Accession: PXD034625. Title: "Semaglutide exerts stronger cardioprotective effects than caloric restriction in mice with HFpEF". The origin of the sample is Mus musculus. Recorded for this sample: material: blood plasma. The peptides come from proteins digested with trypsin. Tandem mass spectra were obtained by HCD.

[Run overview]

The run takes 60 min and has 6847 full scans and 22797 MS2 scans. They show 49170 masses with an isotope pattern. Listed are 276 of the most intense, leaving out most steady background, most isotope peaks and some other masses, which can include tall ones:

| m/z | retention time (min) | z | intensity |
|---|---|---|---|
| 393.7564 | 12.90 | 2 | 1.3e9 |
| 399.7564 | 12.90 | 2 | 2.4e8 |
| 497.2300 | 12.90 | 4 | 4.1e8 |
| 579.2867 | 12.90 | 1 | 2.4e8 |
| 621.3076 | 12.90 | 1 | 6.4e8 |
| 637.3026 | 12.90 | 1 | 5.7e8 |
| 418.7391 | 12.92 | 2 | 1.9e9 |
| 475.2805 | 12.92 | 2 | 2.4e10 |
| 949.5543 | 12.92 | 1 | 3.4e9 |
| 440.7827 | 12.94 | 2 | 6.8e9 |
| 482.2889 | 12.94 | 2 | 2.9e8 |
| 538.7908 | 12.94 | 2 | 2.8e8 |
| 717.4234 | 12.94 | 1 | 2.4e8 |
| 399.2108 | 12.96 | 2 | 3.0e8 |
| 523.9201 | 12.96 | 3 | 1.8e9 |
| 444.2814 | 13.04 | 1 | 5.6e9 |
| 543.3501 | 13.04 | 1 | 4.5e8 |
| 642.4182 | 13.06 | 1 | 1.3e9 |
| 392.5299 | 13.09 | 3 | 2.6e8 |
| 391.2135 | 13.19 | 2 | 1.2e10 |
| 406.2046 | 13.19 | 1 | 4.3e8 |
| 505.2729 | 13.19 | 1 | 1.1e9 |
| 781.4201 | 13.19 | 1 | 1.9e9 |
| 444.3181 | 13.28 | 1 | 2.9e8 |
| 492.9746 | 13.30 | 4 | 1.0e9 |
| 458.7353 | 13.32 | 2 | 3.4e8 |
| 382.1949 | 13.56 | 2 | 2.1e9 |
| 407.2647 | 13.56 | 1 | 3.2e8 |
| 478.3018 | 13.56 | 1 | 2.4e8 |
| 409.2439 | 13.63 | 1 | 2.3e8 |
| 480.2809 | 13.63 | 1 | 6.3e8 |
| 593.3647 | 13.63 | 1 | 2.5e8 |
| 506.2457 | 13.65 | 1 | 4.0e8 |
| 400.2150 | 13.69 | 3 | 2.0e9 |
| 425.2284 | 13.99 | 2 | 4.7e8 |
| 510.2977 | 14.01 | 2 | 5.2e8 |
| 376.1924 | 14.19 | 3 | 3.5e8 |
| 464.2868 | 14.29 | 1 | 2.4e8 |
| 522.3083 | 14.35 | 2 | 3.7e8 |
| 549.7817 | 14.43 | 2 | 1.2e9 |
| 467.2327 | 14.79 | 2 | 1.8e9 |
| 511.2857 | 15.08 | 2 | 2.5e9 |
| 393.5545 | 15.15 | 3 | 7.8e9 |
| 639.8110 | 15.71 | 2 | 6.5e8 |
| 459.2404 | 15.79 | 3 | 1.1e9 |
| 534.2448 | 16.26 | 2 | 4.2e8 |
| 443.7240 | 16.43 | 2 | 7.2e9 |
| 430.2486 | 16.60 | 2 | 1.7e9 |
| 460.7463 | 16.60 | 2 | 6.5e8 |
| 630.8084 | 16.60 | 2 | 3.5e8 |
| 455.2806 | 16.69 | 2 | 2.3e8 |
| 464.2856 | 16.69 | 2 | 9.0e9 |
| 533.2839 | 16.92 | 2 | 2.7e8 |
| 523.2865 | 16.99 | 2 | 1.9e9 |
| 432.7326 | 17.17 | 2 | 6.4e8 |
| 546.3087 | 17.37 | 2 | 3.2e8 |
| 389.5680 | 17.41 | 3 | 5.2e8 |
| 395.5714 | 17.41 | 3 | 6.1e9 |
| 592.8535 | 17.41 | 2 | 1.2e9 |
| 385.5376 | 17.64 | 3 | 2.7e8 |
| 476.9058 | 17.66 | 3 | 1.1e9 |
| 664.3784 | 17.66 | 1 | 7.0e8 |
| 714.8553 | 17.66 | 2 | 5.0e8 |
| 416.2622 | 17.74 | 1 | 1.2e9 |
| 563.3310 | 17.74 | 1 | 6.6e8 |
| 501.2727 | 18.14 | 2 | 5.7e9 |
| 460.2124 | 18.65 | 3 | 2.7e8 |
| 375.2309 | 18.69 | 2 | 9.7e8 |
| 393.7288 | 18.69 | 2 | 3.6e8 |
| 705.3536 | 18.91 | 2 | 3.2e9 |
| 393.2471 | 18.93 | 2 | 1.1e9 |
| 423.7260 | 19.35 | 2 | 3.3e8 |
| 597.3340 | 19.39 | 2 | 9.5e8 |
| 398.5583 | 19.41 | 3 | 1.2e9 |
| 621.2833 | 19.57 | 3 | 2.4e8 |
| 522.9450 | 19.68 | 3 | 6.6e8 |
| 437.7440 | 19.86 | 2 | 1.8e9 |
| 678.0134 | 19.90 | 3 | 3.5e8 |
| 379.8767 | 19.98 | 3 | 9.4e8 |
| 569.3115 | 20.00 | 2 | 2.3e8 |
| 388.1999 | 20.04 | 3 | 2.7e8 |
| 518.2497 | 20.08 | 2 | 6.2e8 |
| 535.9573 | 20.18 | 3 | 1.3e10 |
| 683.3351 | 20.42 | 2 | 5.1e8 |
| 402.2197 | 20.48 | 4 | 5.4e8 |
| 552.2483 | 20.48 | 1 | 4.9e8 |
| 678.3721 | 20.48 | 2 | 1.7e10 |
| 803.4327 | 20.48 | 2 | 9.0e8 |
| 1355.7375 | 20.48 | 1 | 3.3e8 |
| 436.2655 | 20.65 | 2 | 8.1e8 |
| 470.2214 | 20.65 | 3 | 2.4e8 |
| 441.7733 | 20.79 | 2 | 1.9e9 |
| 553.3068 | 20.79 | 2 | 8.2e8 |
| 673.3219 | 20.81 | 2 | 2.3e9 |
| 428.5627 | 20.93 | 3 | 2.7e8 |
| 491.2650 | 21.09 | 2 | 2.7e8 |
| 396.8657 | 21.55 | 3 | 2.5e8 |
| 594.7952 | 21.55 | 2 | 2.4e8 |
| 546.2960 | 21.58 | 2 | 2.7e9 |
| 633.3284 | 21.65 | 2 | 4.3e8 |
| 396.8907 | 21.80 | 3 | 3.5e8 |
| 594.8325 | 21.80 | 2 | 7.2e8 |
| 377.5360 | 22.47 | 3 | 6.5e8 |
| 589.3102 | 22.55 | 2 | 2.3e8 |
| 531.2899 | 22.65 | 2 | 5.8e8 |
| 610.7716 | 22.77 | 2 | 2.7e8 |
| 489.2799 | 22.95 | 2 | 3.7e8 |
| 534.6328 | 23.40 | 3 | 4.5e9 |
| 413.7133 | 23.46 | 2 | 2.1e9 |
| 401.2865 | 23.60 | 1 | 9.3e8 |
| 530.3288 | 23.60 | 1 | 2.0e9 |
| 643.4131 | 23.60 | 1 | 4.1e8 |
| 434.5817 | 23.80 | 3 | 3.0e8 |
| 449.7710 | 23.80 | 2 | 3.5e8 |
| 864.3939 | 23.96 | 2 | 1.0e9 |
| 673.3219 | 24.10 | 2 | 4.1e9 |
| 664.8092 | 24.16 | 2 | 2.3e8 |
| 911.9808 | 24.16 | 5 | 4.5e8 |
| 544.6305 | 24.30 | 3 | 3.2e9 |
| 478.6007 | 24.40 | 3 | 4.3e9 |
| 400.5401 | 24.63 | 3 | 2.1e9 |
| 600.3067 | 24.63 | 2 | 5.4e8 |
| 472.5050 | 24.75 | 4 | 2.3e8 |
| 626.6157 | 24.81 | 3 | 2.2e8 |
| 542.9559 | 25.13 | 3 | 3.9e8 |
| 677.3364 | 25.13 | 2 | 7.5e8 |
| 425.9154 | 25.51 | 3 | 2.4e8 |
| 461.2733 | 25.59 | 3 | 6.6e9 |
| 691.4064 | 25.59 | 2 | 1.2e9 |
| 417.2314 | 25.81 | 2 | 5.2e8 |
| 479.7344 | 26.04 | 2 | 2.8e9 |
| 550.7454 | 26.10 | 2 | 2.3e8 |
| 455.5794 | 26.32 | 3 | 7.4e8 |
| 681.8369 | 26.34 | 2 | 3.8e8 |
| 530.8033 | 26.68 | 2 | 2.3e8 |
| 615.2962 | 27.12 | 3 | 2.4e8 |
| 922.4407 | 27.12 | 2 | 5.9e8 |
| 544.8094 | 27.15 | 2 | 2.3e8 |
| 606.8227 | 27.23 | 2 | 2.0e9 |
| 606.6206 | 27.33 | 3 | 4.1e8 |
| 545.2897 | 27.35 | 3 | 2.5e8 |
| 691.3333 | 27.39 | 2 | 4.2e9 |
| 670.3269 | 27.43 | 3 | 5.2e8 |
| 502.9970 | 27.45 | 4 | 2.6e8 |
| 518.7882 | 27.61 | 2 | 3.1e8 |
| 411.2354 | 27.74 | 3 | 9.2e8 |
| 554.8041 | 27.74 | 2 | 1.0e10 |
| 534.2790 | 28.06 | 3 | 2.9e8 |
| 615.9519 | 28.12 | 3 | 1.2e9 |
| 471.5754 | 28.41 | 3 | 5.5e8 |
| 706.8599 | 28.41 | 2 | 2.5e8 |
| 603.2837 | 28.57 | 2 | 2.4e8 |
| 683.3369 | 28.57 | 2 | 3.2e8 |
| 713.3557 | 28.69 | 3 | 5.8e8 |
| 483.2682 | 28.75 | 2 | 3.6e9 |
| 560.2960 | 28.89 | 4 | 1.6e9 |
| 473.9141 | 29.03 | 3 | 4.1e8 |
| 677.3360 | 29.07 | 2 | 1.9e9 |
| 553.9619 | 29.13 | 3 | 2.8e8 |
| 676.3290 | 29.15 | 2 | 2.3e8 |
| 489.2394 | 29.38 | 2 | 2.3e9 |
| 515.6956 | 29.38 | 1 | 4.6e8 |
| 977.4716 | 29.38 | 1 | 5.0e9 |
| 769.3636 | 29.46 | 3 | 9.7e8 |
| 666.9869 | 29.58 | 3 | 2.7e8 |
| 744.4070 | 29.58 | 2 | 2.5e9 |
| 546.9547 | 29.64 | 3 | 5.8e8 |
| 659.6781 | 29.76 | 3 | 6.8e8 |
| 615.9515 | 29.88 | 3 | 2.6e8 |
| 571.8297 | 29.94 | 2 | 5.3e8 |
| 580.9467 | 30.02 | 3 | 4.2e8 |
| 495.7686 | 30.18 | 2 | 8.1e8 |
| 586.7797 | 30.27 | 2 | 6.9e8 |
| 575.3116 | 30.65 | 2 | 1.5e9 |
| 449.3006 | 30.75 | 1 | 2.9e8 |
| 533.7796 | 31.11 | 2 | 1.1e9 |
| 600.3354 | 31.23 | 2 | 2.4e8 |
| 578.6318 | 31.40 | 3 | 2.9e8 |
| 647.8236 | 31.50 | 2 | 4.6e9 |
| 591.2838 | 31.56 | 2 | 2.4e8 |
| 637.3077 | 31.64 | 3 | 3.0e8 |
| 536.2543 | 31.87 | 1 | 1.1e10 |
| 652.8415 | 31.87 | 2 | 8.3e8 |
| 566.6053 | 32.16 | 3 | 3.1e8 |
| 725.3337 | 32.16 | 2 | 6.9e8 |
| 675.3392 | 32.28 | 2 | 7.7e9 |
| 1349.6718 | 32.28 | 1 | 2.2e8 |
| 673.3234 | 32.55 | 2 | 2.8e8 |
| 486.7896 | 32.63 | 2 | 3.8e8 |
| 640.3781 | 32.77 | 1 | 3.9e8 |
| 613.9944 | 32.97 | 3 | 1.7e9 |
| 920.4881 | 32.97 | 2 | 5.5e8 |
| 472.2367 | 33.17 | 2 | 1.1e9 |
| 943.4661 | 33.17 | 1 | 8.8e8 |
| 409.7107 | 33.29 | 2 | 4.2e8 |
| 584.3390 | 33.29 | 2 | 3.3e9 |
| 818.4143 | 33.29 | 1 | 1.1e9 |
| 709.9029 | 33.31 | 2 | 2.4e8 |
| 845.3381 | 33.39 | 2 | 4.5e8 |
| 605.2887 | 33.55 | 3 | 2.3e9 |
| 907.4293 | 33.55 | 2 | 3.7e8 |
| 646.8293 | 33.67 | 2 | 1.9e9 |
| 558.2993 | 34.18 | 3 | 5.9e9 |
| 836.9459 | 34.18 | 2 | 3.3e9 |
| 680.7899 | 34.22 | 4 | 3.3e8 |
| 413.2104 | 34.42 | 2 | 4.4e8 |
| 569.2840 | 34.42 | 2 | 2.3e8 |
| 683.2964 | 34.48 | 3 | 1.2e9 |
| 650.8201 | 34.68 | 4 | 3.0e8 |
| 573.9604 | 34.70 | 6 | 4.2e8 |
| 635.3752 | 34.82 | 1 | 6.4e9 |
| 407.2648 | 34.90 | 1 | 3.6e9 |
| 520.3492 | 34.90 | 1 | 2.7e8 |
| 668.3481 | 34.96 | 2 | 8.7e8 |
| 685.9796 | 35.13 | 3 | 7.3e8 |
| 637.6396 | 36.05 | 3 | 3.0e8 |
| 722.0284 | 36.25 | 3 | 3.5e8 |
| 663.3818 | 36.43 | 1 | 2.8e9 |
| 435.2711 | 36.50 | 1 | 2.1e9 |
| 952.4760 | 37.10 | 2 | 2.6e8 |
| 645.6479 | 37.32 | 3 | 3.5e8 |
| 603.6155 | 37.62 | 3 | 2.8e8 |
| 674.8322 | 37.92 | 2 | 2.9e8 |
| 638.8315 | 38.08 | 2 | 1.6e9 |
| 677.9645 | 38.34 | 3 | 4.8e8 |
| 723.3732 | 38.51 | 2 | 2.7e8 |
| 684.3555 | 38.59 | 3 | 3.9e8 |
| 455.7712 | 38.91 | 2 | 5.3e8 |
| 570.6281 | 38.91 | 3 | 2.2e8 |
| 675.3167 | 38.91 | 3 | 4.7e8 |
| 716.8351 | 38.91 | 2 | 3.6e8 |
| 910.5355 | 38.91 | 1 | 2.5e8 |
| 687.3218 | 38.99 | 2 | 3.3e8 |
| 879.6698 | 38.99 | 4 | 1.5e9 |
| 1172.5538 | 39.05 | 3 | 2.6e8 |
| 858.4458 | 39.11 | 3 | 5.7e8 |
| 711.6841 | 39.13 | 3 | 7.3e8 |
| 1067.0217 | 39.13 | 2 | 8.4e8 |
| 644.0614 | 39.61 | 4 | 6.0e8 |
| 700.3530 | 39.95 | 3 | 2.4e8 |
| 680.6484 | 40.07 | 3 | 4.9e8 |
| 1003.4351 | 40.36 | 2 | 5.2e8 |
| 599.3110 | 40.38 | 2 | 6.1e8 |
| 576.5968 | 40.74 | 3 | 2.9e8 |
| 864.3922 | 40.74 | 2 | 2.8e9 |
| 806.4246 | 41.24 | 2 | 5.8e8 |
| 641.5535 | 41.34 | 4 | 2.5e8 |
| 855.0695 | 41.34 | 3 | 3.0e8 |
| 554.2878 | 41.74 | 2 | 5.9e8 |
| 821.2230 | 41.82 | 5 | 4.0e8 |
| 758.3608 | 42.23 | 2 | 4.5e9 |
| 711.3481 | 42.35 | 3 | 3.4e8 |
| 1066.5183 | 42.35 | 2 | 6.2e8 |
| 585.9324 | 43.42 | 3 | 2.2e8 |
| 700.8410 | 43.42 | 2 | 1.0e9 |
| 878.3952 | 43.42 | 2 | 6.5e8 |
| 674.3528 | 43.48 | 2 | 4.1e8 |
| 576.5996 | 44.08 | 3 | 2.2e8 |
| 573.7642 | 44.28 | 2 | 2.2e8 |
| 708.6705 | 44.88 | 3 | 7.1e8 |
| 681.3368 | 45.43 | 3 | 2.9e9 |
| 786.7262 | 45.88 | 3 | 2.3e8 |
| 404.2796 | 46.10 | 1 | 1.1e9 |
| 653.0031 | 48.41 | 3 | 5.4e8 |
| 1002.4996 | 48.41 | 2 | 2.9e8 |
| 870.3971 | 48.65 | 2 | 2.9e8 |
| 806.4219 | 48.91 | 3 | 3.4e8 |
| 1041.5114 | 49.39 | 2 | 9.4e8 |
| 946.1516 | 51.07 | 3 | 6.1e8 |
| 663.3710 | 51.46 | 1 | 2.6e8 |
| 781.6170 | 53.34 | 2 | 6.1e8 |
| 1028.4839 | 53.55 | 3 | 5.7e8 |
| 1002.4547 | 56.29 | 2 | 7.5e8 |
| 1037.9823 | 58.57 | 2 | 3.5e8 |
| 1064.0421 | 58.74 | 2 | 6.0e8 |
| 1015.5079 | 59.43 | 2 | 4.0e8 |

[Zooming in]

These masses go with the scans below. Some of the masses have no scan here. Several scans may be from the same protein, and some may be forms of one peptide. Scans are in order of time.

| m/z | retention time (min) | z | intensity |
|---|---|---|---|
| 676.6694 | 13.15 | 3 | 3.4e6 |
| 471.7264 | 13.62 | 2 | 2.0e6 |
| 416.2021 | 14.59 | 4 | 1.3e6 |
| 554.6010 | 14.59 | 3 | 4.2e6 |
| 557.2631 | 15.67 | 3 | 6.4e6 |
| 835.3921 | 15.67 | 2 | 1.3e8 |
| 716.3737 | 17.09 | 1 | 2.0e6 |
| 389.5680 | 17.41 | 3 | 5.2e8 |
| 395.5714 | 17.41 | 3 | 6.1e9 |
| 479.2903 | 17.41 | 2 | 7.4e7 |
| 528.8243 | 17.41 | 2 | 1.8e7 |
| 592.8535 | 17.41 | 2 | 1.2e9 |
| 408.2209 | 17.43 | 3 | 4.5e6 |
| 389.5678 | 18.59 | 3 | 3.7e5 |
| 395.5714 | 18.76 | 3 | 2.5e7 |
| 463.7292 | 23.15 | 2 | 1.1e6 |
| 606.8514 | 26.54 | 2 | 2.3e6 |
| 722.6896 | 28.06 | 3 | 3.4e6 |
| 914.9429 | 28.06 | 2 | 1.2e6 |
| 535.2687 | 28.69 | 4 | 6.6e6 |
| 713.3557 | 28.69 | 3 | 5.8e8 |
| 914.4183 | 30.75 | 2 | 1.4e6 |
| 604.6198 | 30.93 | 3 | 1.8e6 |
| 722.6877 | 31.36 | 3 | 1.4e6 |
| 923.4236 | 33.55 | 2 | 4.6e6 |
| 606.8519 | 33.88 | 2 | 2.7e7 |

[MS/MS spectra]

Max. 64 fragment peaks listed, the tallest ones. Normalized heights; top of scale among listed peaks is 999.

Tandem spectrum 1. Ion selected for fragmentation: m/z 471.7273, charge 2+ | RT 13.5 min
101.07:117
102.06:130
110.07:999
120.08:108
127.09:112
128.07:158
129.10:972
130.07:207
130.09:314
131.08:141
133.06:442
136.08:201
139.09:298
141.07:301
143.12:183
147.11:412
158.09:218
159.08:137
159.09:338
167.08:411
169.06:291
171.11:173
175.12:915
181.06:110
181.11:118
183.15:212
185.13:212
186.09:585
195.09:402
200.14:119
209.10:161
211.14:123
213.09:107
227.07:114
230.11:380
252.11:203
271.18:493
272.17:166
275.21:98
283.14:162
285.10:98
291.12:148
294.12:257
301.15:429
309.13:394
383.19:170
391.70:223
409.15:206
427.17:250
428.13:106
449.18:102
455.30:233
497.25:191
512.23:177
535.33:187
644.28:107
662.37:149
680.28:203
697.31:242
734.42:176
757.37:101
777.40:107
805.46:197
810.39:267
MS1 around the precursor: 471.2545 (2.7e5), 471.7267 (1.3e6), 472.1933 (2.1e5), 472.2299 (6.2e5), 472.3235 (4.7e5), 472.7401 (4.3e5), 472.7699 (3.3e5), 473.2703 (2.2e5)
Possible sequences:
1. ANLM(+15.99)HNLGG (99%)
Source protein: Alpha-2-HS-glycoprotein (Ahsg, P29699)
Labelled peaks:
110.07	immonium H
133.06	y2
158.09	a2
169.06	b2-NH3
186.09	b2
271.18	a3
497.25	y5
512.23	internal NLM(+15.99)H
644.28	y6
680.28	b6-NH3
697.31	b6
757.37	y7
810.39	b7

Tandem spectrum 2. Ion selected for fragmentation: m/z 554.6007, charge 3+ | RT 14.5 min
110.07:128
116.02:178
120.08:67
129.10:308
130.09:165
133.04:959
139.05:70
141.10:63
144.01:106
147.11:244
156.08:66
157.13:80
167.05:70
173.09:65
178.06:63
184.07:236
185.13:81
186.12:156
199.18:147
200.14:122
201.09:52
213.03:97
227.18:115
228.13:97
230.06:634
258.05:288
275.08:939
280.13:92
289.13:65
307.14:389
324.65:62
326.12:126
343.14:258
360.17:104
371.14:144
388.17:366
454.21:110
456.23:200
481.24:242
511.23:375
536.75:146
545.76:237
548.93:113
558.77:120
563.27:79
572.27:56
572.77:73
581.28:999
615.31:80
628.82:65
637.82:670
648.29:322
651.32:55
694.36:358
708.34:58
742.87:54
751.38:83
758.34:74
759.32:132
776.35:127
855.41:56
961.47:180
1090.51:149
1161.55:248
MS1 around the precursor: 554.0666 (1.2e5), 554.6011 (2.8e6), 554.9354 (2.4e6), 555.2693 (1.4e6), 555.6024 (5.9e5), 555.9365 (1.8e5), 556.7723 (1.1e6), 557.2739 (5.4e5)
Possible sequences:
1. C(+57.02)NLLAEK(+57.02)QHGFC(+57.02)K (90%)
Source protein: Alpha-2-HS-glycoprotein (Ahsg, P29699)
Labelled peaks:
110.07	immonium H
120.08	immonium F
129.10	y1-H2O
130.09	y1-NH3
133.04	a1
147.11	y1
157.13	internal LA-CO
173.09	internal AE-CO
185.13	internal LA
199.18	internal LL-CO
200.14	internal NL-CO
201.09	internal AE
227.18	internal LL
228.13	internal NL
258.05	b2-NH3
275.08	b2
289.13	y2-H2O
307.14	y2
324.65	y5++
360.17	a3
371.14	b3-NH3
388.17	b3
454.21	y3
481.24	y7++
511.23	y4
536.75	y8-H2O++
545.76	y8++
548.93	p-NH3+++
572.27	y9-H2O++
572.77	y9-NH3++
581.28	y9++
628.82	y10-H2O++
637.82	y10++
648.29	y5
694.36	y11++
742.87	y12-NH3++
751.38	y12++
758.34	b12++
759.32	y6-NH3
776.35	y6
961.47	y7
1090.51	y8
1161.55	y9

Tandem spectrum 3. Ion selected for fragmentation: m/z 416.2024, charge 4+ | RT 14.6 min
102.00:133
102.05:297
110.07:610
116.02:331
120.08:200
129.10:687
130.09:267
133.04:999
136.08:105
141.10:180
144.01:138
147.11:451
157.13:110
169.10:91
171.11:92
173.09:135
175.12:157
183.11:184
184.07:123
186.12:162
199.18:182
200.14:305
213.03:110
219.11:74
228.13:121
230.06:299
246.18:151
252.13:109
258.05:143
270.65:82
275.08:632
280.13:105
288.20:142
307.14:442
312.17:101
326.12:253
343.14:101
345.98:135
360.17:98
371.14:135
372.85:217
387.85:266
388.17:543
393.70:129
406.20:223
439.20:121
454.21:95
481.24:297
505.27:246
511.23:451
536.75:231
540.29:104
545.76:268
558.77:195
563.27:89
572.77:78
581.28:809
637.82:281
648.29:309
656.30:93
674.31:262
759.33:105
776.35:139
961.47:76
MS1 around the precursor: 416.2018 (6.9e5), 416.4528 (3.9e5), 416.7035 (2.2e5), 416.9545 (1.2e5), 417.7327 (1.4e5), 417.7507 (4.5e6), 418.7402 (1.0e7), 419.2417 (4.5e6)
The same neutral mass as scan 2, in a different charge state and at about the same time. Recurring here: scan 2's y4, y5, y6, y7, y7++, y8++, y9++ and y10++.
Possible sequences:
1. C(+57.02)NLLAEK(+57.02)QHGFC(+57.02)K (75%)
Source protein: Alpha-2-HS-glycoprotein (Ahsg, P29699), if the peptide is right
Labelled peaks:
102.05	immonium E
110.07	immonium H
120.08	immonium F
129.10	y1-H2O
130.09	y1-NH3
133.04	a1
147.11	y1
200.14	internal NL-CO
228.13	internal NL
258.05	b2-NH3
275.08	b2
307.14	y2
360.17	a3
371.14	b3-NH3
387.85	y9+++
388.17	b3
454.21	y3
481.24	y7++
511.23	y4
536.75	y8-H2O++
545.76	y8++
572.77	y9-NH3++
581.28	y9++
637.82	y10++
648.29	y5
759.33	y6-NH3
776.35	y6
961.47	y7

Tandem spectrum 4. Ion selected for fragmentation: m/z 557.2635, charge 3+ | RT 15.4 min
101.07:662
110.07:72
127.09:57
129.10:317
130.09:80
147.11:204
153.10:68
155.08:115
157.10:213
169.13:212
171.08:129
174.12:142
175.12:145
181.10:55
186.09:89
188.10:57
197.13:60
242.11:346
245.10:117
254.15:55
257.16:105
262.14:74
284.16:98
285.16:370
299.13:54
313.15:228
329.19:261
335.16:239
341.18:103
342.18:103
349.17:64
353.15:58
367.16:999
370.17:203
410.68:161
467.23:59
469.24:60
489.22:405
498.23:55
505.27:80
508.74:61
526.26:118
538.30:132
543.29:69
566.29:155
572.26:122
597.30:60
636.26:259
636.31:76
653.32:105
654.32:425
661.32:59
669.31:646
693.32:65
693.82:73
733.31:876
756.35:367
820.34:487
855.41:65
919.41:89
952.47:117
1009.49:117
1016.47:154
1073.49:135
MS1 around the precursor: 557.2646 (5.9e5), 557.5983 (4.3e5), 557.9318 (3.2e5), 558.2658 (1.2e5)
Possible sequences:
1. VGQP(+15.99)GAAGPVSPM(+15.99)C(+57.02)PGR (70%)
Source protein: Alpha-2-HS-glycoprotein (Ahsg, P29699), if the peptide is right
Labelled peaks:
101.07	immonium Q
127.09	internal GP-CO
129.10	a2
155.08	internal GP
157.10	b2
169.13	internal PV-CO
171.08	internal P(+15.99)G
175.12	y1
186.09	internal GQ
197.13	internal PV
242.11	internal QP(+15.99)
245.10	internal PM(+15.99)
254.15	internal GPV
257.16	a3
284.16	internal PVS
285.16	b3
299.13	internal GQP(+15.99)
313.15	internal P(+15.99)GAA
329.19	y3
335.16	y6-CH4SO++
341.18	internal GPVS
367.16	y6++
370.17	internal QP(+15.99)GA
410.68	y7++
467.23	internal P(+15.99)GAAGP
489.22	y4
508.74	y9++
526.26	b6
572.26	y5-CH4SO
597.30	b7
636.26	y5
636.31	b8-H2O
654.32	b8
661.32	y14-CH4SO++
669.31	y6-CH4SO
693.32	y14++
693.82	y14++ M+1
733.31	y6
756.35	y7-CH4SO
820.34	y7
855.41	y8-CH4SO
919.41	y8
952.47	y9-CH4SO
1009.49	y10-CH4SO
1016.47	y9
1073.49	y10

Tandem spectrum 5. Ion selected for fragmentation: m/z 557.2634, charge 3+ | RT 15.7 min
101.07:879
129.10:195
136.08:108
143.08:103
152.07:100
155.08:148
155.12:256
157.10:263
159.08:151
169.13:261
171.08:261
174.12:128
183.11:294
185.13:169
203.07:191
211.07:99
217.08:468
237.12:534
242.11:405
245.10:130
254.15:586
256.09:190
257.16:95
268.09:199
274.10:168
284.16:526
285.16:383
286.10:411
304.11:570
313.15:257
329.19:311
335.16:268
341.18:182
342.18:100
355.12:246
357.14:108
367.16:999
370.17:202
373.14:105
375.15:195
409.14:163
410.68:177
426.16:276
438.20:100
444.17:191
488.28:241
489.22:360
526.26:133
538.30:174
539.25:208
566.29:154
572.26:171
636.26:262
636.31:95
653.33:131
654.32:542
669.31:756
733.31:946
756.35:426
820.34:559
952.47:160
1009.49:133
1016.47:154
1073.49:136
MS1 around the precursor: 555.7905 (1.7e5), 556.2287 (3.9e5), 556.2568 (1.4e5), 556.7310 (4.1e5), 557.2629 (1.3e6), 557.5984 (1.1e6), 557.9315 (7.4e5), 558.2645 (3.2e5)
Possible sequences:
1. VGQP(+15.99)GAAGPVSPM(+15.99)C(+57.02)PGR (70%)
Source protein: Alpha-2-HS-glycoprotein (Ahsg, P29699), if the peptide is right
Labelled peaks:
101.07	immonium Q
129.10	a2
157.10	b2
242.11	internal P(+15.99)GA
254.15	internal GPV
257.16	a3
284.16	internal PVS
285.16	b3
313.15	internal P(+15.99)GAA
329.19	y3
335.16	y6-CH4SO++
341.18	internal GPVS
367.16	y6++
370.17	internal QP(+15.99)GA
410.68	y7++
438.20	b5-NH3
489.22	y4
526.26	b6
572.26	y5-CH4SO
636.26	y5
636.31	b8-H2O
654.32	b8
669.31	y6-CH4SO
733.31	y6
756.35	y7-CH4SO
820.34	y7
952.47	y9-CH4SO
1009.49	y10-CH4SO
1016.47	y9
1073.49	y10

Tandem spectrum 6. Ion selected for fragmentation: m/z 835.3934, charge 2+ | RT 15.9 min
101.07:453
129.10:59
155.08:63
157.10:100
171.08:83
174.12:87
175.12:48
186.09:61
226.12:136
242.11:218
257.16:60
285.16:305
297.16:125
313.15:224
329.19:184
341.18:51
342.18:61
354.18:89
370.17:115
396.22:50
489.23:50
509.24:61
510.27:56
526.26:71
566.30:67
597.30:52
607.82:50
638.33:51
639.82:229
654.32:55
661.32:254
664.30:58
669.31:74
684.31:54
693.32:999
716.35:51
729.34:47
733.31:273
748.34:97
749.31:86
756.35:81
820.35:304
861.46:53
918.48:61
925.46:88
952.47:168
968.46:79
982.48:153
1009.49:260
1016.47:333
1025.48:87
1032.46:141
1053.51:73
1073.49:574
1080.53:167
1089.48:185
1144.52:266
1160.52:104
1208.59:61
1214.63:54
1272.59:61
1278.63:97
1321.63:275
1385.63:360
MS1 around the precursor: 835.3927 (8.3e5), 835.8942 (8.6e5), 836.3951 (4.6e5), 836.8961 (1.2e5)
Possible sequences: unassigned

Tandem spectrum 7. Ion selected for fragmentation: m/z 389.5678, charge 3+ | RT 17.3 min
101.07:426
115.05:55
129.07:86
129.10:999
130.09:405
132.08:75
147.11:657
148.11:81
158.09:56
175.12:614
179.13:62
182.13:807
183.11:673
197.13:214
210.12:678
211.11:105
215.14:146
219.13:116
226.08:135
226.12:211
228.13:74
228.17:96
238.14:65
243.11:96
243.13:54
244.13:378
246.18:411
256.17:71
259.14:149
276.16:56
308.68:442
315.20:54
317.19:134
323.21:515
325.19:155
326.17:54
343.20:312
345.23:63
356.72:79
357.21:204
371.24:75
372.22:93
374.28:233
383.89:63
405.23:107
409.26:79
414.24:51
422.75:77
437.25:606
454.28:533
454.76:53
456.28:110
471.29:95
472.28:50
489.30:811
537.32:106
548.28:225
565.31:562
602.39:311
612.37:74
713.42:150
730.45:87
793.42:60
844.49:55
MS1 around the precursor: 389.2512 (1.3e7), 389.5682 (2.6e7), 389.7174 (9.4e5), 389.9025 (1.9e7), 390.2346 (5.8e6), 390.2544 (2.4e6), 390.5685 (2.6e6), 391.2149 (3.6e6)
Possible sequences: none found

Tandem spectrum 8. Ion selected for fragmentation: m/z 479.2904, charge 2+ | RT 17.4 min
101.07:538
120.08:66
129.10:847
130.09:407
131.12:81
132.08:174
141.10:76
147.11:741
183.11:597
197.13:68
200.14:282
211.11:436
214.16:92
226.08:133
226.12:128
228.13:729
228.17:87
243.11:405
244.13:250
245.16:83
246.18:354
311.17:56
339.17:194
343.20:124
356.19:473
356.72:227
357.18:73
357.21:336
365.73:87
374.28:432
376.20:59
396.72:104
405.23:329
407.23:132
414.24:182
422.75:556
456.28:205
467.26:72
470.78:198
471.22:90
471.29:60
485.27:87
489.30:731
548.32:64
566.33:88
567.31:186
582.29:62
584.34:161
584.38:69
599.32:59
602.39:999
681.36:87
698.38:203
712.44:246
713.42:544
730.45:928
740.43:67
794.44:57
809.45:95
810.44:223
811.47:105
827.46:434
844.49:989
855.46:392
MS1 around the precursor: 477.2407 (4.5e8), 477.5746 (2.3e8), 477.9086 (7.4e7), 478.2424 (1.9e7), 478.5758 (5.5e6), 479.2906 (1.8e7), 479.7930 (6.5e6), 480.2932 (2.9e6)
Possible sequences:
1. LNQIDKVK (99%)
Source protein: Alpha-2-HS-glycoprotein (Ahsg, P29699)
Labelled peaks:
101.07	immonium Q
129.10	y1-H2O
130.09	y1-NH3
147.11	y1
200.14	a2
211.11	b2-NH3
228.13	b2
228.17	y2-H2O
243.11	internal NQ
244.13	internal DK
246.18	y2
339.17	b3-NH3
343.20	internal DKV
356.19	b3
356.72	y6-H2O++
357.18	internal QID
357.21	y6-NH3++
365.73	y6++
374.28	y3
414.24	y7-NH3++
422.75	y7++
456.28	internal IDKV
470.78	p-NH3++
471.22	internal NQID
471.29	y4-H2O
485.27	internal QIDK
489.30	y4
584.38	y5-H2O
602.39	y5
712.44	y6-H2O
713.42	y6-NH3
730.45	y6
794.44	b7-NH3
811.47	b7
827.46	y7-NH3
844.49	y7

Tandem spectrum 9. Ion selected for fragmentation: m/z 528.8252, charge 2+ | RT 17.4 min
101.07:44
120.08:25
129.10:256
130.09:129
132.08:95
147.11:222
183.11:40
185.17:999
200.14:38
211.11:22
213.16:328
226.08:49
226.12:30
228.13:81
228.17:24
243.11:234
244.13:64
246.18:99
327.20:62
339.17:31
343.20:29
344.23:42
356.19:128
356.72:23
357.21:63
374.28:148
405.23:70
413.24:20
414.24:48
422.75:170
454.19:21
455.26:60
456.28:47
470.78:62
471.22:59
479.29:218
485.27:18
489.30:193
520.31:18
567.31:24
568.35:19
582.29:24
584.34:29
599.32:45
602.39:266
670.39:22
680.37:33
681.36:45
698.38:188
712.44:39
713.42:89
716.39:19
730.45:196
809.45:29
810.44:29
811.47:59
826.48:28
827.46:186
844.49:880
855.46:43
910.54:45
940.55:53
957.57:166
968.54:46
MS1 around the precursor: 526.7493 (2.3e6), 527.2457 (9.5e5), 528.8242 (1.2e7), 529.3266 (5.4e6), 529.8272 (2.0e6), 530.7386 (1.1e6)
Relative to scan 8, the neutral mass is about 99.07 Da heavier. The two peak together, so the shorter may have broken off the longer in the ion source. Recurring here: scan 8's y1, y2, y3, y4, y5, y6, y7 and y7++. Shifted by that mass: scan 8's b2 to 327.20 (b3 here), b3 to 455.26 (b4 here), b7 to 910.54 (b8 here).
Possible sequences:
1. VLNQIDKVK (99%)
Source protein: Alpha-2-HS-glycoprotein (Ahsg, P29699)
Labelled peaks:
101.07	immonium Q
129.10	y1-H2O
130.09	y1-NH3
147.11	y1
185.17	a2
200.14	internal LN-CO
213.16	b2
228.13	internal LN
228.17	y2-H2O
243.11	internal NQ
244.13	internal DK
246.18	y2
327.20	b3
343.20	internal DKV
356.19	internal LNQ
356.72	y6-H2O++
357.21	y6-NH3++
374.28	y3
414.24	y7-NH3++
422.75	y7++
455.26	b4
456.28	internal IDKV
470.78	y8-NH3++
471.22	internal NQID
479.29	y8++
485.27	internal QIDK
489.30	y4
520.31	p-NH3++
568.35	b5
602.39	y5
712.44	y6-H2O
713.42	y6-NH3
730.45	y6
811.47	b7
826.48	y7-H2O
827.46	y7-NH3
844.49	y7
910.54	b8
940.55	y8-NH3
957.57	y8

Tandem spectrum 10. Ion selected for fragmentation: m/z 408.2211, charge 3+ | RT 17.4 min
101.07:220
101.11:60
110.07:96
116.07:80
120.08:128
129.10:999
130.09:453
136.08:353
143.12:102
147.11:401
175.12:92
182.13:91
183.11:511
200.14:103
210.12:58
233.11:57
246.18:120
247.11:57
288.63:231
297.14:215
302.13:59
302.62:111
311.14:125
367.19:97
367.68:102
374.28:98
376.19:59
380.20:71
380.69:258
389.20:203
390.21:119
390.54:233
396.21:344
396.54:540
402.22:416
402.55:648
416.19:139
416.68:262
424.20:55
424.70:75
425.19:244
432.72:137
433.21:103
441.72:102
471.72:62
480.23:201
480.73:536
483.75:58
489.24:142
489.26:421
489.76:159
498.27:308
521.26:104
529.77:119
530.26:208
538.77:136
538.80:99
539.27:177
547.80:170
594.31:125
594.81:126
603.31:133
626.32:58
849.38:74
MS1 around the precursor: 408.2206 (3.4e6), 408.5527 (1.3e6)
Relative to scan 9, the neutral mass is about 166.01 Da heavier. The two peak together, so the shorter may have broken off the longer in the ion source. Recurring here: that scan's y1, y2 and y3.
Possible sequences:
1. QVLNQIDKVK with a calcium ion in place of two protons (+37.947 Da); the site is not settled (90%)
Source protein: Alpha-2-HS-glycoprotein (Ahsg, P29699)
Labelled peaks:
101.07	a1
101.11	immonium K
129.10	y1-H2O
130.09	y1-NH3
147.11	y1
200.14	a2
210.12	b2-H2O
246.18	y2
374.28	y3
402.22	p-H2O+++
402.55	p-NH3+++
432.72	y7-H2O++
433.21	y7-NH3++
441.72	y7++
480.23	b8-H2O++
480.73	b8-NH3++
489.24	b8++
489.26	y8-H2O++
498.27	y8++
529.77	b9-H2O++
530.26	b9-NH3++
538.77	b9++
538.80	y9-H2O++
547.80	y9++
849.38	b7

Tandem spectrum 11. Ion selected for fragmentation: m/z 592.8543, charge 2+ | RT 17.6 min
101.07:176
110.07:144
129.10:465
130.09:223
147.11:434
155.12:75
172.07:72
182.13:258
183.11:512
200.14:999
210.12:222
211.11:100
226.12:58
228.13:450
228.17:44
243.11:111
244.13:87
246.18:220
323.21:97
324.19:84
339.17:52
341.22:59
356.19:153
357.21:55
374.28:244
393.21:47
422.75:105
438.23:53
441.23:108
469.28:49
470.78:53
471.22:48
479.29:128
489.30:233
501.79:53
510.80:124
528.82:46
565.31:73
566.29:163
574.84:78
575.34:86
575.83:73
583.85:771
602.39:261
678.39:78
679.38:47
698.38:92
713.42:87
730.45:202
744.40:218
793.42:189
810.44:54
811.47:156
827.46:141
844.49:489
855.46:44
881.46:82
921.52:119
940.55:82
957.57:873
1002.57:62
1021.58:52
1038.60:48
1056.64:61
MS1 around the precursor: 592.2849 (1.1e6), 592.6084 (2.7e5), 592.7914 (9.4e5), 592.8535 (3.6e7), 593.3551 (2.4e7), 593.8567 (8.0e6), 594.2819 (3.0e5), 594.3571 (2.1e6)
Compared with scan 10, this peptide measures about 37.95 Da lighter. Recurring here: that scan's y1, y2 and y3. Moved by the same mass, divided by the ion's charge: that scan's y7++ to 422.75, y8++ to 479.29, y9++ to 528.82.
Possible sequences:
1. QVLNQIDKVK (99%)
Source protein: Alpha-2-HS-glycoprotein (Ahsg, P29699)
Labelled peaks:
101.07	a1
129.10	y1-H2O
130.09	y1-NH3
147.11	y1
200.14	a2
210.12	b2-H2O
211.11	b2-NH3
228.13	b2
228.17	y2-H2O
243.11	internal NQ
244.13	internal DK
246.18	y2
323.21	b3-H2O
324.19	b3-NH3
341.22	b3
356.19	internal LNQ
357.21	y6-NH3++
374.28	y3
422.75	y7++
438.23	b4-NH3
469.28	internal LNQI
470.78	y8-NH3++
471.22	internal NQID
479.29	y8++
489.30	y4
510.80	b9-H2O++
528.82	y9++
565.31	b5-H2O
566.29	b5-NH3
583.85	p-H2O++
602.39	y5
678.39	b6-H2O
679.38	b6-NH3
713.42	y6-NH3
730.45	y6
793.42	b7-H2O
827.46	y7-NH3
844.49	y7
921.52	b8-H2O
940.55	y8-NH3
957.57	y8
1021.58	b9-NH3
1038.60	b9
1056.64	y9

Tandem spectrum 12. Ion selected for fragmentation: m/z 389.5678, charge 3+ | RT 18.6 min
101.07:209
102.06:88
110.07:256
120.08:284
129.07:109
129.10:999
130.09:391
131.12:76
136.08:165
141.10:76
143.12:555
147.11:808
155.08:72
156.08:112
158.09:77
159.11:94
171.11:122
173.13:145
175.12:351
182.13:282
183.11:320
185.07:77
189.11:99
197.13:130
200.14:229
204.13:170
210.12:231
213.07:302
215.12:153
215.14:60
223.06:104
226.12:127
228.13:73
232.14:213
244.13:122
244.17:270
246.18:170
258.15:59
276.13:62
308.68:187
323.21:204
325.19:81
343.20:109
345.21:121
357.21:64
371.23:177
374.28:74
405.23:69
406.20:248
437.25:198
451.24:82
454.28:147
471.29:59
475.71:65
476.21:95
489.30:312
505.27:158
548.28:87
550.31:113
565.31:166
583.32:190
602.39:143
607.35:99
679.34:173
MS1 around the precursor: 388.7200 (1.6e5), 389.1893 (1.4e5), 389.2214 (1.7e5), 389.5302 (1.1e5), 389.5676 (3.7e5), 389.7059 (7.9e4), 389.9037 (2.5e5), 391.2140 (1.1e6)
Possible sequences: no reliable match

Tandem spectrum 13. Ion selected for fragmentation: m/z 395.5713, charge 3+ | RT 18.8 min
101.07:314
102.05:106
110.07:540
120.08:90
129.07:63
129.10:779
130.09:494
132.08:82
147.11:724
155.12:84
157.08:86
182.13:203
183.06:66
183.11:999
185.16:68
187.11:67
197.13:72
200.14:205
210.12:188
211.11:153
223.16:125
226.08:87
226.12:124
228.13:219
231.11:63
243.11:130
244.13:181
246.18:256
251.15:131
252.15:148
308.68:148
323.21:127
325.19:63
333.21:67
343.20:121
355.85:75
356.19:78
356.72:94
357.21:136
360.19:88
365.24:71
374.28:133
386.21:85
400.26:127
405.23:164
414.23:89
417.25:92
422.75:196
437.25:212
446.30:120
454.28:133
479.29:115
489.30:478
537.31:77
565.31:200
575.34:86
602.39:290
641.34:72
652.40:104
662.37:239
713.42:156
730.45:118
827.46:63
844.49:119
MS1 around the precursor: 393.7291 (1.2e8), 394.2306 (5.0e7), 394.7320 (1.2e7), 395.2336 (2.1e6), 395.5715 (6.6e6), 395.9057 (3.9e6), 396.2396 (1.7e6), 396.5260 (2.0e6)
Same neutral mass as scan 11, in a different charge state. Recurring here: scan 11's y2, y3, y4, y5, y6, y7, y7++ and y8++.
Possible sequences:
1. QVLNQIDKVK (99%)
Source protein: Alpha-2-HS-glycoprotein (Ahsg, P29699)
Labelled peaks:
101.07	a1
129.10	y1-H2O
130.09	y1-NH3
147.11	y1
200.14	a2
210.12	b2-H2O
211.11	b2-NH3
228.13	b2
243.11	internal NQ
244.13	internal DK
246.18	y2
323.21	b3-H2O
343.20	internal DKV
356.19	internal LNQ
356.72	y6-H2O++
357.21	y6-NH3++
374.28	y3
414.23	y7-NH3++
422.75	y7++
437.25	b4-H2O
479.29	y8++
489.30	y4
565.31	b5-H2O
602.39	y5
713.42	y6-NH3
730.45	y6
827.46	y7-NH3
844.49	y7

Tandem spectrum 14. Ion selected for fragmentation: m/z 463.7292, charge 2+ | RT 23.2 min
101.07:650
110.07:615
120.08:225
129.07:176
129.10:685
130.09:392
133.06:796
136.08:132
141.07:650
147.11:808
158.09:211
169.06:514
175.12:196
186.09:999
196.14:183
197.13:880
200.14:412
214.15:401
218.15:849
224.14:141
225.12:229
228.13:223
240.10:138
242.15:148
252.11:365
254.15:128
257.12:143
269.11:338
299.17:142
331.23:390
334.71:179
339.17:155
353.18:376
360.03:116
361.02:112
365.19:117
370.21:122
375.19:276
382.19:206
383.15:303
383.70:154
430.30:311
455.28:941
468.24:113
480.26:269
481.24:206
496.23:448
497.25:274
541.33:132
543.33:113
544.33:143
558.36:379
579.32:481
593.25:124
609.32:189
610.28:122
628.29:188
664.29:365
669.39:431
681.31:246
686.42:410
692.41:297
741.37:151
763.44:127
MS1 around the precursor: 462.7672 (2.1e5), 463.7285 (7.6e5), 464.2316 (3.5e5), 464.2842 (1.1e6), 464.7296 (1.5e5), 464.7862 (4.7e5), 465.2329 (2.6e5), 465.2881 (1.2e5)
Compared with scan 1, the neutral mass is about 16.00 Da lighter. Recurring here: that scan's b2, y2 and y5. Shifted by that mass: scan 1's b6 to 681.31, y6 to 628.29, y7 to 741.37.
Possible sequences:
1. ANLMHNLGG (99%)
Source protein: Alpha-2-HS-glycoprotein (Ahsg, P29699)
Labelled peaks:
110.07	immonium H
133.06	y2
158.09	a2
169.06	b2-NH3
186.09	b2
228.13	y3-H2O
299.17	b3
365.19	internal HNL
382.19	internal LMH
383.15	internal MHN
496.23	internal NLMH
497.25	y5
628.29	y6
664.29	b6-NH3
681.31	b6
741.37	y7

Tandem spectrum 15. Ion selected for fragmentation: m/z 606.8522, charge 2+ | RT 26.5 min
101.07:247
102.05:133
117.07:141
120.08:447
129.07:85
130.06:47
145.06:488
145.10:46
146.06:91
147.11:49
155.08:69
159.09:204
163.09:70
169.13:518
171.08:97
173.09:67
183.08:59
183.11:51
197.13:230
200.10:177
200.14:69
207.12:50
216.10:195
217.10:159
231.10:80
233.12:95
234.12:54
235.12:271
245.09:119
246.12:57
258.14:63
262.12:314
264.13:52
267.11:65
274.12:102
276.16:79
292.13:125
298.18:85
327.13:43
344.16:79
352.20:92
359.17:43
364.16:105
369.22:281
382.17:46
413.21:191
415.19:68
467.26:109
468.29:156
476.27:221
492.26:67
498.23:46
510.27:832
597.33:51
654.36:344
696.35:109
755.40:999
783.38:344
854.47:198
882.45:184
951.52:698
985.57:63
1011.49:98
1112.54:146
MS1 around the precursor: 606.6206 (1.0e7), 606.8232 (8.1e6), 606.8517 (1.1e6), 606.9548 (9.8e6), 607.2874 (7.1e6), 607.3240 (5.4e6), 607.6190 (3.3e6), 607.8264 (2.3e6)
Possible sequences: no reliable match

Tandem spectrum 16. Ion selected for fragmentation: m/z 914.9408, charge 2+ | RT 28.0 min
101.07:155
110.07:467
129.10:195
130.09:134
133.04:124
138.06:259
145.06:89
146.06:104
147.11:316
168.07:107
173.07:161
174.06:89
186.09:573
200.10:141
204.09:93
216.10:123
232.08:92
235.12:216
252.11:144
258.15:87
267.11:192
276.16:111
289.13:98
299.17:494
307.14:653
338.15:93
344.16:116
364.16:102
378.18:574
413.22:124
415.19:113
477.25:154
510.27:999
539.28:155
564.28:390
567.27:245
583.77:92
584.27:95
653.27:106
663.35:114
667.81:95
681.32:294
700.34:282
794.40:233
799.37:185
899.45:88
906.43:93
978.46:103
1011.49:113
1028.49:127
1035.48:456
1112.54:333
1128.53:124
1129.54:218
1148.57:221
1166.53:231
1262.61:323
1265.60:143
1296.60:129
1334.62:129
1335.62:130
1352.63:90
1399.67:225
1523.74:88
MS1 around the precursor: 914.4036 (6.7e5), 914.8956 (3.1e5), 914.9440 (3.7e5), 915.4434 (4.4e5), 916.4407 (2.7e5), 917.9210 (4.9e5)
Relative to scan 14, this peptide measures about 902.42 Da heavier. The peaks in common include scan 14's b2, b3 and b6. Moved by the same mass: scan 14's y2 to 1035.48 (y10 here), y5 to 1399.67 (y13 here).
Possible sequences:
1. ANLMHNLGGEEVSVAC(+57.02)K (99%)
Source protein: Alpha-2-HS-glycoprotein (Ahsg, P29699)
Labelled peaks:
110.07	immonium H
129.10	y1-H2O
130.09	y1-NH3
133.04	immonium C(cam)
147.11	y1
186.09	b2
232.08	internal AC(+57.02)
252.11	internal HN
258.15	internal SVA
289.13	y2-H2O
299.17	b3
307.14	y2
378.18	y3
477.25	y4
539.28	a5
564.28	y5
567.27	b5
583.77	b11++
584.27	b11++ M+1
663.35	y6
667.81	b13-H2O++
681.32	b6
700.34	y13++
794.40	b7
906.43	p-NH3++
978.46	y9
1035.48	y10
1148.57	y11
1166.53	b11
1262.61	y12
1265.60	b12
1334.62	b13-H2O
1335.62	b13-H2O M+1
1352.63	b13
1399.67	y13

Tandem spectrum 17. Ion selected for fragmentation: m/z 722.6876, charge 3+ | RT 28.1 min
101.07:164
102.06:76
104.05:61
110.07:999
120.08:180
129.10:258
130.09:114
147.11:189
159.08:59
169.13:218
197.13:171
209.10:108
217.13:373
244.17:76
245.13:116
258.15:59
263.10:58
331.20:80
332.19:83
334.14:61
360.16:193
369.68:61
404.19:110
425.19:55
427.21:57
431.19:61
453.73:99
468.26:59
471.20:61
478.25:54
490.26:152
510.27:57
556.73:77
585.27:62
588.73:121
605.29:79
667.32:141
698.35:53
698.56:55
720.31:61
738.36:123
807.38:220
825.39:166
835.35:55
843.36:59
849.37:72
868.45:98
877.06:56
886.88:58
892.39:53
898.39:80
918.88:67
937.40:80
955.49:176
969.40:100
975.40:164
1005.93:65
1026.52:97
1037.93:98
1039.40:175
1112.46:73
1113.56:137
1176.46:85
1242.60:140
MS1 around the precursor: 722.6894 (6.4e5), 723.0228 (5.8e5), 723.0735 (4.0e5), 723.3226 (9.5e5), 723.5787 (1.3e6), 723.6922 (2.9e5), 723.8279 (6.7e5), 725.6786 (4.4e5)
Possible sequences:
1. HAFS(+27.99)PVASVESASGETLHSPK (75%)
2. (+27.99)-HAFSPVASVESASGETLHSPK (10%)
Source protein: Alpha-2-HS-glycoprotein (Ahsg, P29699)
Labelled peaks (best match):
102.06	immonium E
110.07	immonium H
120.08	immonium F
129.10	y1-H2O
130.09	y1-NH3
147.11	y1
159.08	internal AS
169.13	internal PV-CO
197.13	internal PV
209.10	b2
244.17	y2
258.15	internal VAS
263.10	internal FS(+27.99)
331.20	y3
334.14	internal AFS(+27.99)
360.16	internal FS(+27.99)P
369.68	b7++
404.19	b8-H2O++
431.19	internal AFS(+27.99)P
453.73	b9-H2O++
468.26	y4
471.20	b4
478.25	y9++
667.32	b6
738.36	b7
807.38	b8-H2O
825.39	b8
868.45	y8
955.49	y9
1026.52	y10
1113.56	y11
1242.60	y12

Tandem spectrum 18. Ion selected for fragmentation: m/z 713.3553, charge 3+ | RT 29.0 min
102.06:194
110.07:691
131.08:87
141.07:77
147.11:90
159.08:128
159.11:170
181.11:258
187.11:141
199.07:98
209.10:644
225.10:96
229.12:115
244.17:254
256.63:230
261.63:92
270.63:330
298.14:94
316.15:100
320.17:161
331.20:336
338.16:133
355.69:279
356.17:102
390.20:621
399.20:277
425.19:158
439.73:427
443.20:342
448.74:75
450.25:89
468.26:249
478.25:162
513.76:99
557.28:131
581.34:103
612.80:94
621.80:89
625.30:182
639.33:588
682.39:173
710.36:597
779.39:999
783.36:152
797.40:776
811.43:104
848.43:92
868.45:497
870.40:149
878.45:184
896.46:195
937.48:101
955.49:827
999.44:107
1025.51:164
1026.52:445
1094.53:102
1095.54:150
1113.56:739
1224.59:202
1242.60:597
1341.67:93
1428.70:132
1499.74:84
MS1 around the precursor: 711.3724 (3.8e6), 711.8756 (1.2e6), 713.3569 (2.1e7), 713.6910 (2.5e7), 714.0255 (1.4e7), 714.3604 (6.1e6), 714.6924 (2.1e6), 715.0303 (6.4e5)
Possible sequences:
1. HAFSPVASVESASGETLHSPK (99%)
Source protein: Alpha-2-HS-glycoprotein (Ahsg, P29699)
Labelled peaks:
102.06	immonium E
110.07	immonium H
131.08	internal AS-CO
141.07	internal AS-H2O
147.11	y1
159.08	internal AS
159.11	internal SV-CO
181.11	a2
187.11	internal SV
209.10	b2
225.10	internal HS
229.12	internal VE
244.17	y2
261.63	b5-H2O++
270.63	b5++
298.14	internal SVE-H2O
316.15	internal SVE
320.17	b6++
331.20	y3
338.16	b3-H2O
355.69	b7++
356.17	b3
390.20	b8-H2O++
399.20	b8++
425.19	b4-H2O
439.73	b9-H2O++
443.20	b4
448.74	b9++
450.25	y4-H2O
468.26	y4
478.25	y9++
513.76	y10++
557.28	y11++
581.34	y5
612.80	y12-H2O++
621.80	y12++
639.33	b6
682.39	y6
710.36	b7
779.39	b8-H2O
797.40	b8
811.43	y7
848.43	y17++
868.45	y8
878.45	b9-H2O
896.46	b9
937.48	y9-H2O
955.49	y9
1025.51	b10
1026.52	y10
1094.53	b11-H2O
1095.54	y11-H2O
1113.56	y11
1224.59	y12-H2O
1242.60	y12
1341.67	y13
1428.70	y14
1499.74	y15

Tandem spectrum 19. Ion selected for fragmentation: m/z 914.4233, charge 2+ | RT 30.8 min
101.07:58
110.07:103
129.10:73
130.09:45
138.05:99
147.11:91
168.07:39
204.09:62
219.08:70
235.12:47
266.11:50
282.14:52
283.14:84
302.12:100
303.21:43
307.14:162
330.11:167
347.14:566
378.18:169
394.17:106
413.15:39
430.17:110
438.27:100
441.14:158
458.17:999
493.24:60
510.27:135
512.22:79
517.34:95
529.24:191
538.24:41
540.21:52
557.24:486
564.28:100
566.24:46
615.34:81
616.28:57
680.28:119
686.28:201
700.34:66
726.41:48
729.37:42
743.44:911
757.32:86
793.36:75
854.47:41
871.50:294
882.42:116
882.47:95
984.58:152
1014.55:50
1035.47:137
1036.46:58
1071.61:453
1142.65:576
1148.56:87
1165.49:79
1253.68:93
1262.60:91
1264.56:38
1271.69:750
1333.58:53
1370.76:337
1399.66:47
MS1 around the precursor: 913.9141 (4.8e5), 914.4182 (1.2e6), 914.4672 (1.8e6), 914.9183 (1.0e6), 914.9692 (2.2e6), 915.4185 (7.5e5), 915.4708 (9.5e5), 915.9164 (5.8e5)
Against scan 16, this peptide measures about 1.03 Da lighter. Shared peaks include scan 16's y2, y3, y5, y10, y11, y12, y13 and y13++. Shifted by that mass: that scan's b5 to 566.24, b6 to 680.28, b7 to 793.36, b11 to 1165.49, b12 to 1264.56.
Possible sequences:
1. AN(-17.03)LM(+15.99)HNLGGEEVSVAC(+57.02)K (70%)
Source protein: Alpha-2-HS-glycoprotein (Ahsg, P29699), if the peptide is right
Labelled peaks:
110.07	immonium H
129.10	y1-H2O
130.09	y1-NH3
147.11	y1
282.14	b3
307.14	y2
378.18	y3
538.24	a5
564.28	y5
566.24	b5
616.28	b6-CH4SO
680.28	b6
700.34	y13++
729.37	b7-CH4SO
793.36	b7
882.42	p-CH4SO++
1035.47	y10
1148.56	y11
1165.49	b11
1262.60	y12
1264.56	b12
1333.58	b13-H2O
1399.66	y13

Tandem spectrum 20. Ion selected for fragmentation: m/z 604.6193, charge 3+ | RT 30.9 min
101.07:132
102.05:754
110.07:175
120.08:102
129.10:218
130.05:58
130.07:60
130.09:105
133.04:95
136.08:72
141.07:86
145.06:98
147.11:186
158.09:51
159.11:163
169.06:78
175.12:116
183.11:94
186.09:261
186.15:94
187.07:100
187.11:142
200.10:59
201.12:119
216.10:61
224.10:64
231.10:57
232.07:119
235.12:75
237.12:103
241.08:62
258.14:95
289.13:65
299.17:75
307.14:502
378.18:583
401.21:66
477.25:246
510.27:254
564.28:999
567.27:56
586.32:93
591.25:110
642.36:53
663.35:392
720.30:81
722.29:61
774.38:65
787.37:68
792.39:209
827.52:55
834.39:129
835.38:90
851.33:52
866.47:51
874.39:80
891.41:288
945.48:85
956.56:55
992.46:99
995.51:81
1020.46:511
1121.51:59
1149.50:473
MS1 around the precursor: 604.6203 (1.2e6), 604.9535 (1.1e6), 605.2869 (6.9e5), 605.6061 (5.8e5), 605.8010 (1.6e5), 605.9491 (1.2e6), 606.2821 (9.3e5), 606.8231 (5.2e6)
Compared with scan 16, this peptide measures about 17.03 Da lighter. Recurring here: scan 16's b3, b5, y1, y2, y3, y4, y5 and y6. Moved by the same mass: scan 16's b11 to 1149.50.
Possible sequences:
1. ANLMHN(-17.03)LGGEEVSVAC(+57.02)K (70%)
Source protein: Alpha-2-HS-glycoprotein (Ahsg, P29699), if the peptide is right
Labelled peaks:
102.05	immonium E
110.07	immonium H
129.10	y1-H2O
130.09	y1-NH3
133.04	immonium C(cam)
147.11	y1
158.09	a2
159.11	internal VS-CO
169.06	b2-NH3
186.09	b2
187.07	internal GE
187.11	internal VS
232.07	internal AC(+57.02)
258.14	internal SVA
289.13	y2-H2O
299.17	b3
307.14	y2
378.18	y3
477.25	y4
564.28	y5
567.27	b5
663.35	y6
774.38	y7-H2O
792.39	y7
834.39	b8
874.39	b9-NH3
891.41	b9
992.46	a10
1020.46	b10
1121.51	a11
1149.50	b11

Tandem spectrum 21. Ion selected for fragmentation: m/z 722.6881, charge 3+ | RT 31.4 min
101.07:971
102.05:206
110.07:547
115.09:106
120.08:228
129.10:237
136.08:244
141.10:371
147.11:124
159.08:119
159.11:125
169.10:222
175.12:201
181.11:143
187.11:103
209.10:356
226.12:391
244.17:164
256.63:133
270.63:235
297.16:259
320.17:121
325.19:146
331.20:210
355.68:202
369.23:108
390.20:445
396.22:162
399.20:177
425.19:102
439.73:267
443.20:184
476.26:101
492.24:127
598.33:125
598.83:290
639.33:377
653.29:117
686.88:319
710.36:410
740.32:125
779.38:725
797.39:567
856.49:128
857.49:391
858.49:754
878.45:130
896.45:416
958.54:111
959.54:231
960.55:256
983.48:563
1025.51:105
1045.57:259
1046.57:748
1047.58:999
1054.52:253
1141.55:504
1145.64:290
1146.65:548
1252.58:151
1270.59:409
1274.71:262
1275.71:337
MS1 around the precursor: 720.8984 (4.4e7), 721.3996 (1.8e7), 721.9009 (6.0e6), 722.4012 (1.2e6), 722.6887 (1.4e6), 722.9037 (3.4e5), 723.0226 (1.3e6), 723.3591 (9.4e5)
Compared with scan 18, this peptide measures about 28.00 Da heavier. Shared peaks include scan 18's b7, b7++, b8, b8++, b10, y1, y2 and y3. Moved by the same mass, divided by the ion's charge: that scan's y9 to 983.48, y9++ to 492.24, y10 to 1054.52, y11 to 1141.55, y12 to 1270.59.
Possible sequences:
1. HAFSPVASVESAS(+27.99)GETLHSPK (70%)
2. HAFSPVASVESASGET(+27.99)LHSPK (15%)
Source protein: Alpha-2-HS-glycoprotein (Ahsg, P29699)
Labelled peaks (best match):
102.05	immonium E
110.07	immonium H
120.08	immonium F
129.10	y1-H2O
147.11	y1
159.08	internal AS
159.11	internal SV-CO
169.10	internal SV-H2O
181.11	a2
187.11	internal SV
209.10	b2
226.12	y4-NH3++
244.17	y2
270.63	b5++
320.17	b6++
331.20	y3
355.68	b7++
390.20	b8-H2O++
399.20	b8++
425.19	b4-H2O
439.73	b9-H2O++
443.20	b4
492.24	y9++
639.33	b6
710.36	b7
779.38	b8-H2O
797.39	b8
878.45	b9-H2O
983.48	y9
1025.51	b10
1054.52	y10
1141.55	y11
1252.58	y12-H2O
1270.59	y12

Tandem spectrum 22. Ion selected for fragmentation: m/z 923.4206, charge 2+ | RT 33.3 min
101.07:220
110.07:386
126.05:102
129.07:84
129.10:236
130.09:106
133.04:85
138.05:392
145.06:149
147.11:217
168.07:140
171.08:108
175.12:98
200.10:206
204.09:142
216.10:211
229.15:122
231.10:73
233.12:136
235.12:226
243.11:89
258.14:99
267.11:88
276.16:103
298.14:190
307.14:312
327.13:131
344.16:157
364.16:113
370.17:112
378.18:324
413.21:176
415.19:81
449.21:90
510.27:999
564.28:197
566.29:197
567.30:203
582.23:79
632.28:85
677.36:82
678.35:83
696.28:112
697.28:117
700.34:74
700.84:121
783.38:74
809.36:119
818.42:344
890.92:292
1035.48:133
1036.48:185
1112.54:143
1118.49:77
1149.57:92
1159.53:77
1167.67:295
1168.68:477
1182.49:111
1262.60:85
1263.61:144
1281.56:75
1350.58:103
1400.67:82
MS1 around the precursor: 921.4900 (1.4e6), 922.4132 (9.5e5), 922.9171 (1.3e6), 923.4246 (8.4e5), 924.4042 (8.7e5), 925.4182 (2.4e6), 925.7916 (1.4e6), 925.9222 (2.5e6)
Possible sequences:
1. ANLM(+15.99)HN(+0.98)LGGEEVSVAC(+57.02)K (40%)
2. AN(+0.98)LM(+15.99)HNLGGEEVSVAC(+57.02)K (40%)
Source protein: Alpha-2-HS-glycoprotein (Ahsg, P29699), if the peptide is right
Labelled peaks (best match):
110.07	immonium H
129.10	y1-H2O
130.09	y1-NH3
133.04	immonium C(cam)
147.11	y1
307.14	y2
378.18	y3
564.28	y5
1035.48	y10

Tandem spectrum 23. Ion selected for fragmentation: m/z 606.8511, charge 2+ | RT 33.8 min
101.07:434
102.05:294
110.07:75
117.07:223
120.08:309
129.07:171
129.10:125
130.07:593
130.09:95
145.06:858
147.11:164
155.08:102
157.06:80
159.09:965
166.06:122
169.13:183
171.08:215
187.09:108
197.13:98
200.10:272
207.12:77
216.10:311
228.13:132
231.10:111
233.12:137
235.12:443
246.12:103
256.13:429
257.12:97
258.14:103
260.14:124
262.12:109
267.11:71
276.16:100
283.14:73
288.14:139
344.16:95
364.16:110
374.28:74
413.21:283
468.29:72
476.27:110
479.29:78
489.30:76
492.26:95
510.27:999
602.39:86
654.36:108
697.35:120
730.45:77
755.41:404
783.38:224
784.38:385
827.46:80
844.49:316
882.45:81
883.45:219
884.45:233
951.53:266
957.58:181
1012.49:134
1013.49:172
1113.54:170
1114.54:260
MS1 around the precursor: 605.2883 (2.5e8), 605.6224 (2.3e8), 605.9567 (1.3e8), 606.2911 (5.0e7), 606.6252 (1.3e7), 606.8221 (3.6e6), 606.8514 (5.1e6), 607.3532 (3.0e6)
Against scan 11, the neutral mass is about 27.99 Da heavier. Shared peaks include that scan's y1, y3, y4, y5, y6, y7, y8 and y8++. Shifted by that mass: scan 11's b2 to 256.13.
Possible sequences:
1. (+27.99)-QVLNQIDKVK (85%)
Source protein: Alpha-2-HS-glycoprotein (Ahsg, P29699)
Labelled peaks:
101.07	immonium Q
129.07	a1
129.10	y1-H2O
130.09	y1-NH3
147.11	y1
157.06	b1
228.13	a2
256.13	b2
374.28	y3
479.29	y8++
489.30	y4
602.39	y5
730.45	y6
827.46	y7-NH3
844.49	y7
957.58	y8

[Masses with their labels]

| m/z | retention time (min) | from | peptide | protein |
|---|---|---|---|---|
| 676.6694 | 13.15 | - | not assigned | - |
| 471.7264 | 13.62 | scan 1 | ANLM(+15.99)HNLGG | Ahsg |
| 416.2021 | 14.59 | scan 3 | C(+57.02)NLLAEK(+57.02)QHGFC(+57.02)K (uncertain) | Ahsg, if the peptide is right |
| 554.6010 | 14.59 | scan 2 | C(+57.02)NLLAEK(+57.02)QHGFC(+57.02)K | Ahsg |
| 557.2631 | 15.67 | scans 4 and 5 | VGQP(+15.99)GAAGPVSPM(+15.99)C(+57.02)PGR (uncertain) | Ahsg, if the peptide is right |
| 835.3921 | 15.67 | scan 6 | not assigned | - |
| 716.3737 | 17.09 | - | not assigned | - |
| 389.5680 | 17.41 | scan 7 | not assigned | - |
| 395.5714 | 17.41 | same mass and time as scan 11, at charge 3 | QVLNQIDKVK | Ahsg |
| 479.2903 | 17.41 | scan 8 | LNQIDKVK | Ahsg |
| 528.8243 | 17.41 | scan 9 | VLNQIDKVK | Ahsg |
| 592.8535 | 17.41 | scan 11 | QVLNQIDKVK | Ahsg |
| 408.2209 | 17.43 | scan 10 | QVLNQIDKVK, carrying a calcium ion in place of two protons (+37.947 Da) at an undetermined site | Ahsg |
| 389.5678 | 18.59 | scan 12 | not assigned | - |
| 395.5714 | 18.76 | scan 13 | QVLNQIDKVK | Ahsg |
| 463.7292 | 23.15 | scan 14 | ANLMHNLGG | Ahsg |
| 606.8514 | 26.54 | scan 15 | not assigned | - |
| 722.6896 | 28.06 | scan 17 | HAFS(+27.99)PVASVESASGETLHSPK (site uncertain) | Ahsg |
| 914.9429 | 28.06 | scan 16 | ANLMHNLGGEEVSVAC(+57.02)K | Ahsg |
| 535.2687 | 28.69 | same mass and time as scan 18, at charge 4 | HAFSPVASVESASGETLHSPK | Ahsg |
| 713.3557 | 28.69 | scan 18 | HAFSPVASVESASGETLHSPK | Ahsg |
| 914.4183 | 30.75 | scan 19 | AN(-17.03)LM(+15.99)HNLGGEEVSVAC(+57.02)K (uncertain) | Ahsg, if the peptide is right |
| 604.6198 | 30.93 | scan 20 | ANLMHN(-17.03)LGGEEVSVAC(+57.02)K (uncertain) | Ahsg, if the peptide is right |
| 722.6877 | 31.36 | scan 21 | HAFSPVASVESAS(+27.99)GETLHSPK (site uncertain) | Ahsg |
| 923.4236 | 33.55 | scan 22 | ANLM(+15.99)HN(+0.98)LGGEEVSVAC(+57.02)K (only a guess) | Ahsg, if the peptide is right |
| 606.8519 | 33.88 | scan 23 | (+27.99)-QVLNQIDKVK | Ahsg |

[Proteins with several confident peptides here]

- Scans 1, 2, 8, 9, 10, 11, 13, 14, 16, 17, 18, 21 and 23: 7 peptides of Alpha-2-HS-glycoprotein (Ahsg, P29699). These scans cover residues 58-67, 219-248 and 302-322 of its 345 residues. Scans 3, 4, 5, 19, 20 and 22 may belong here too.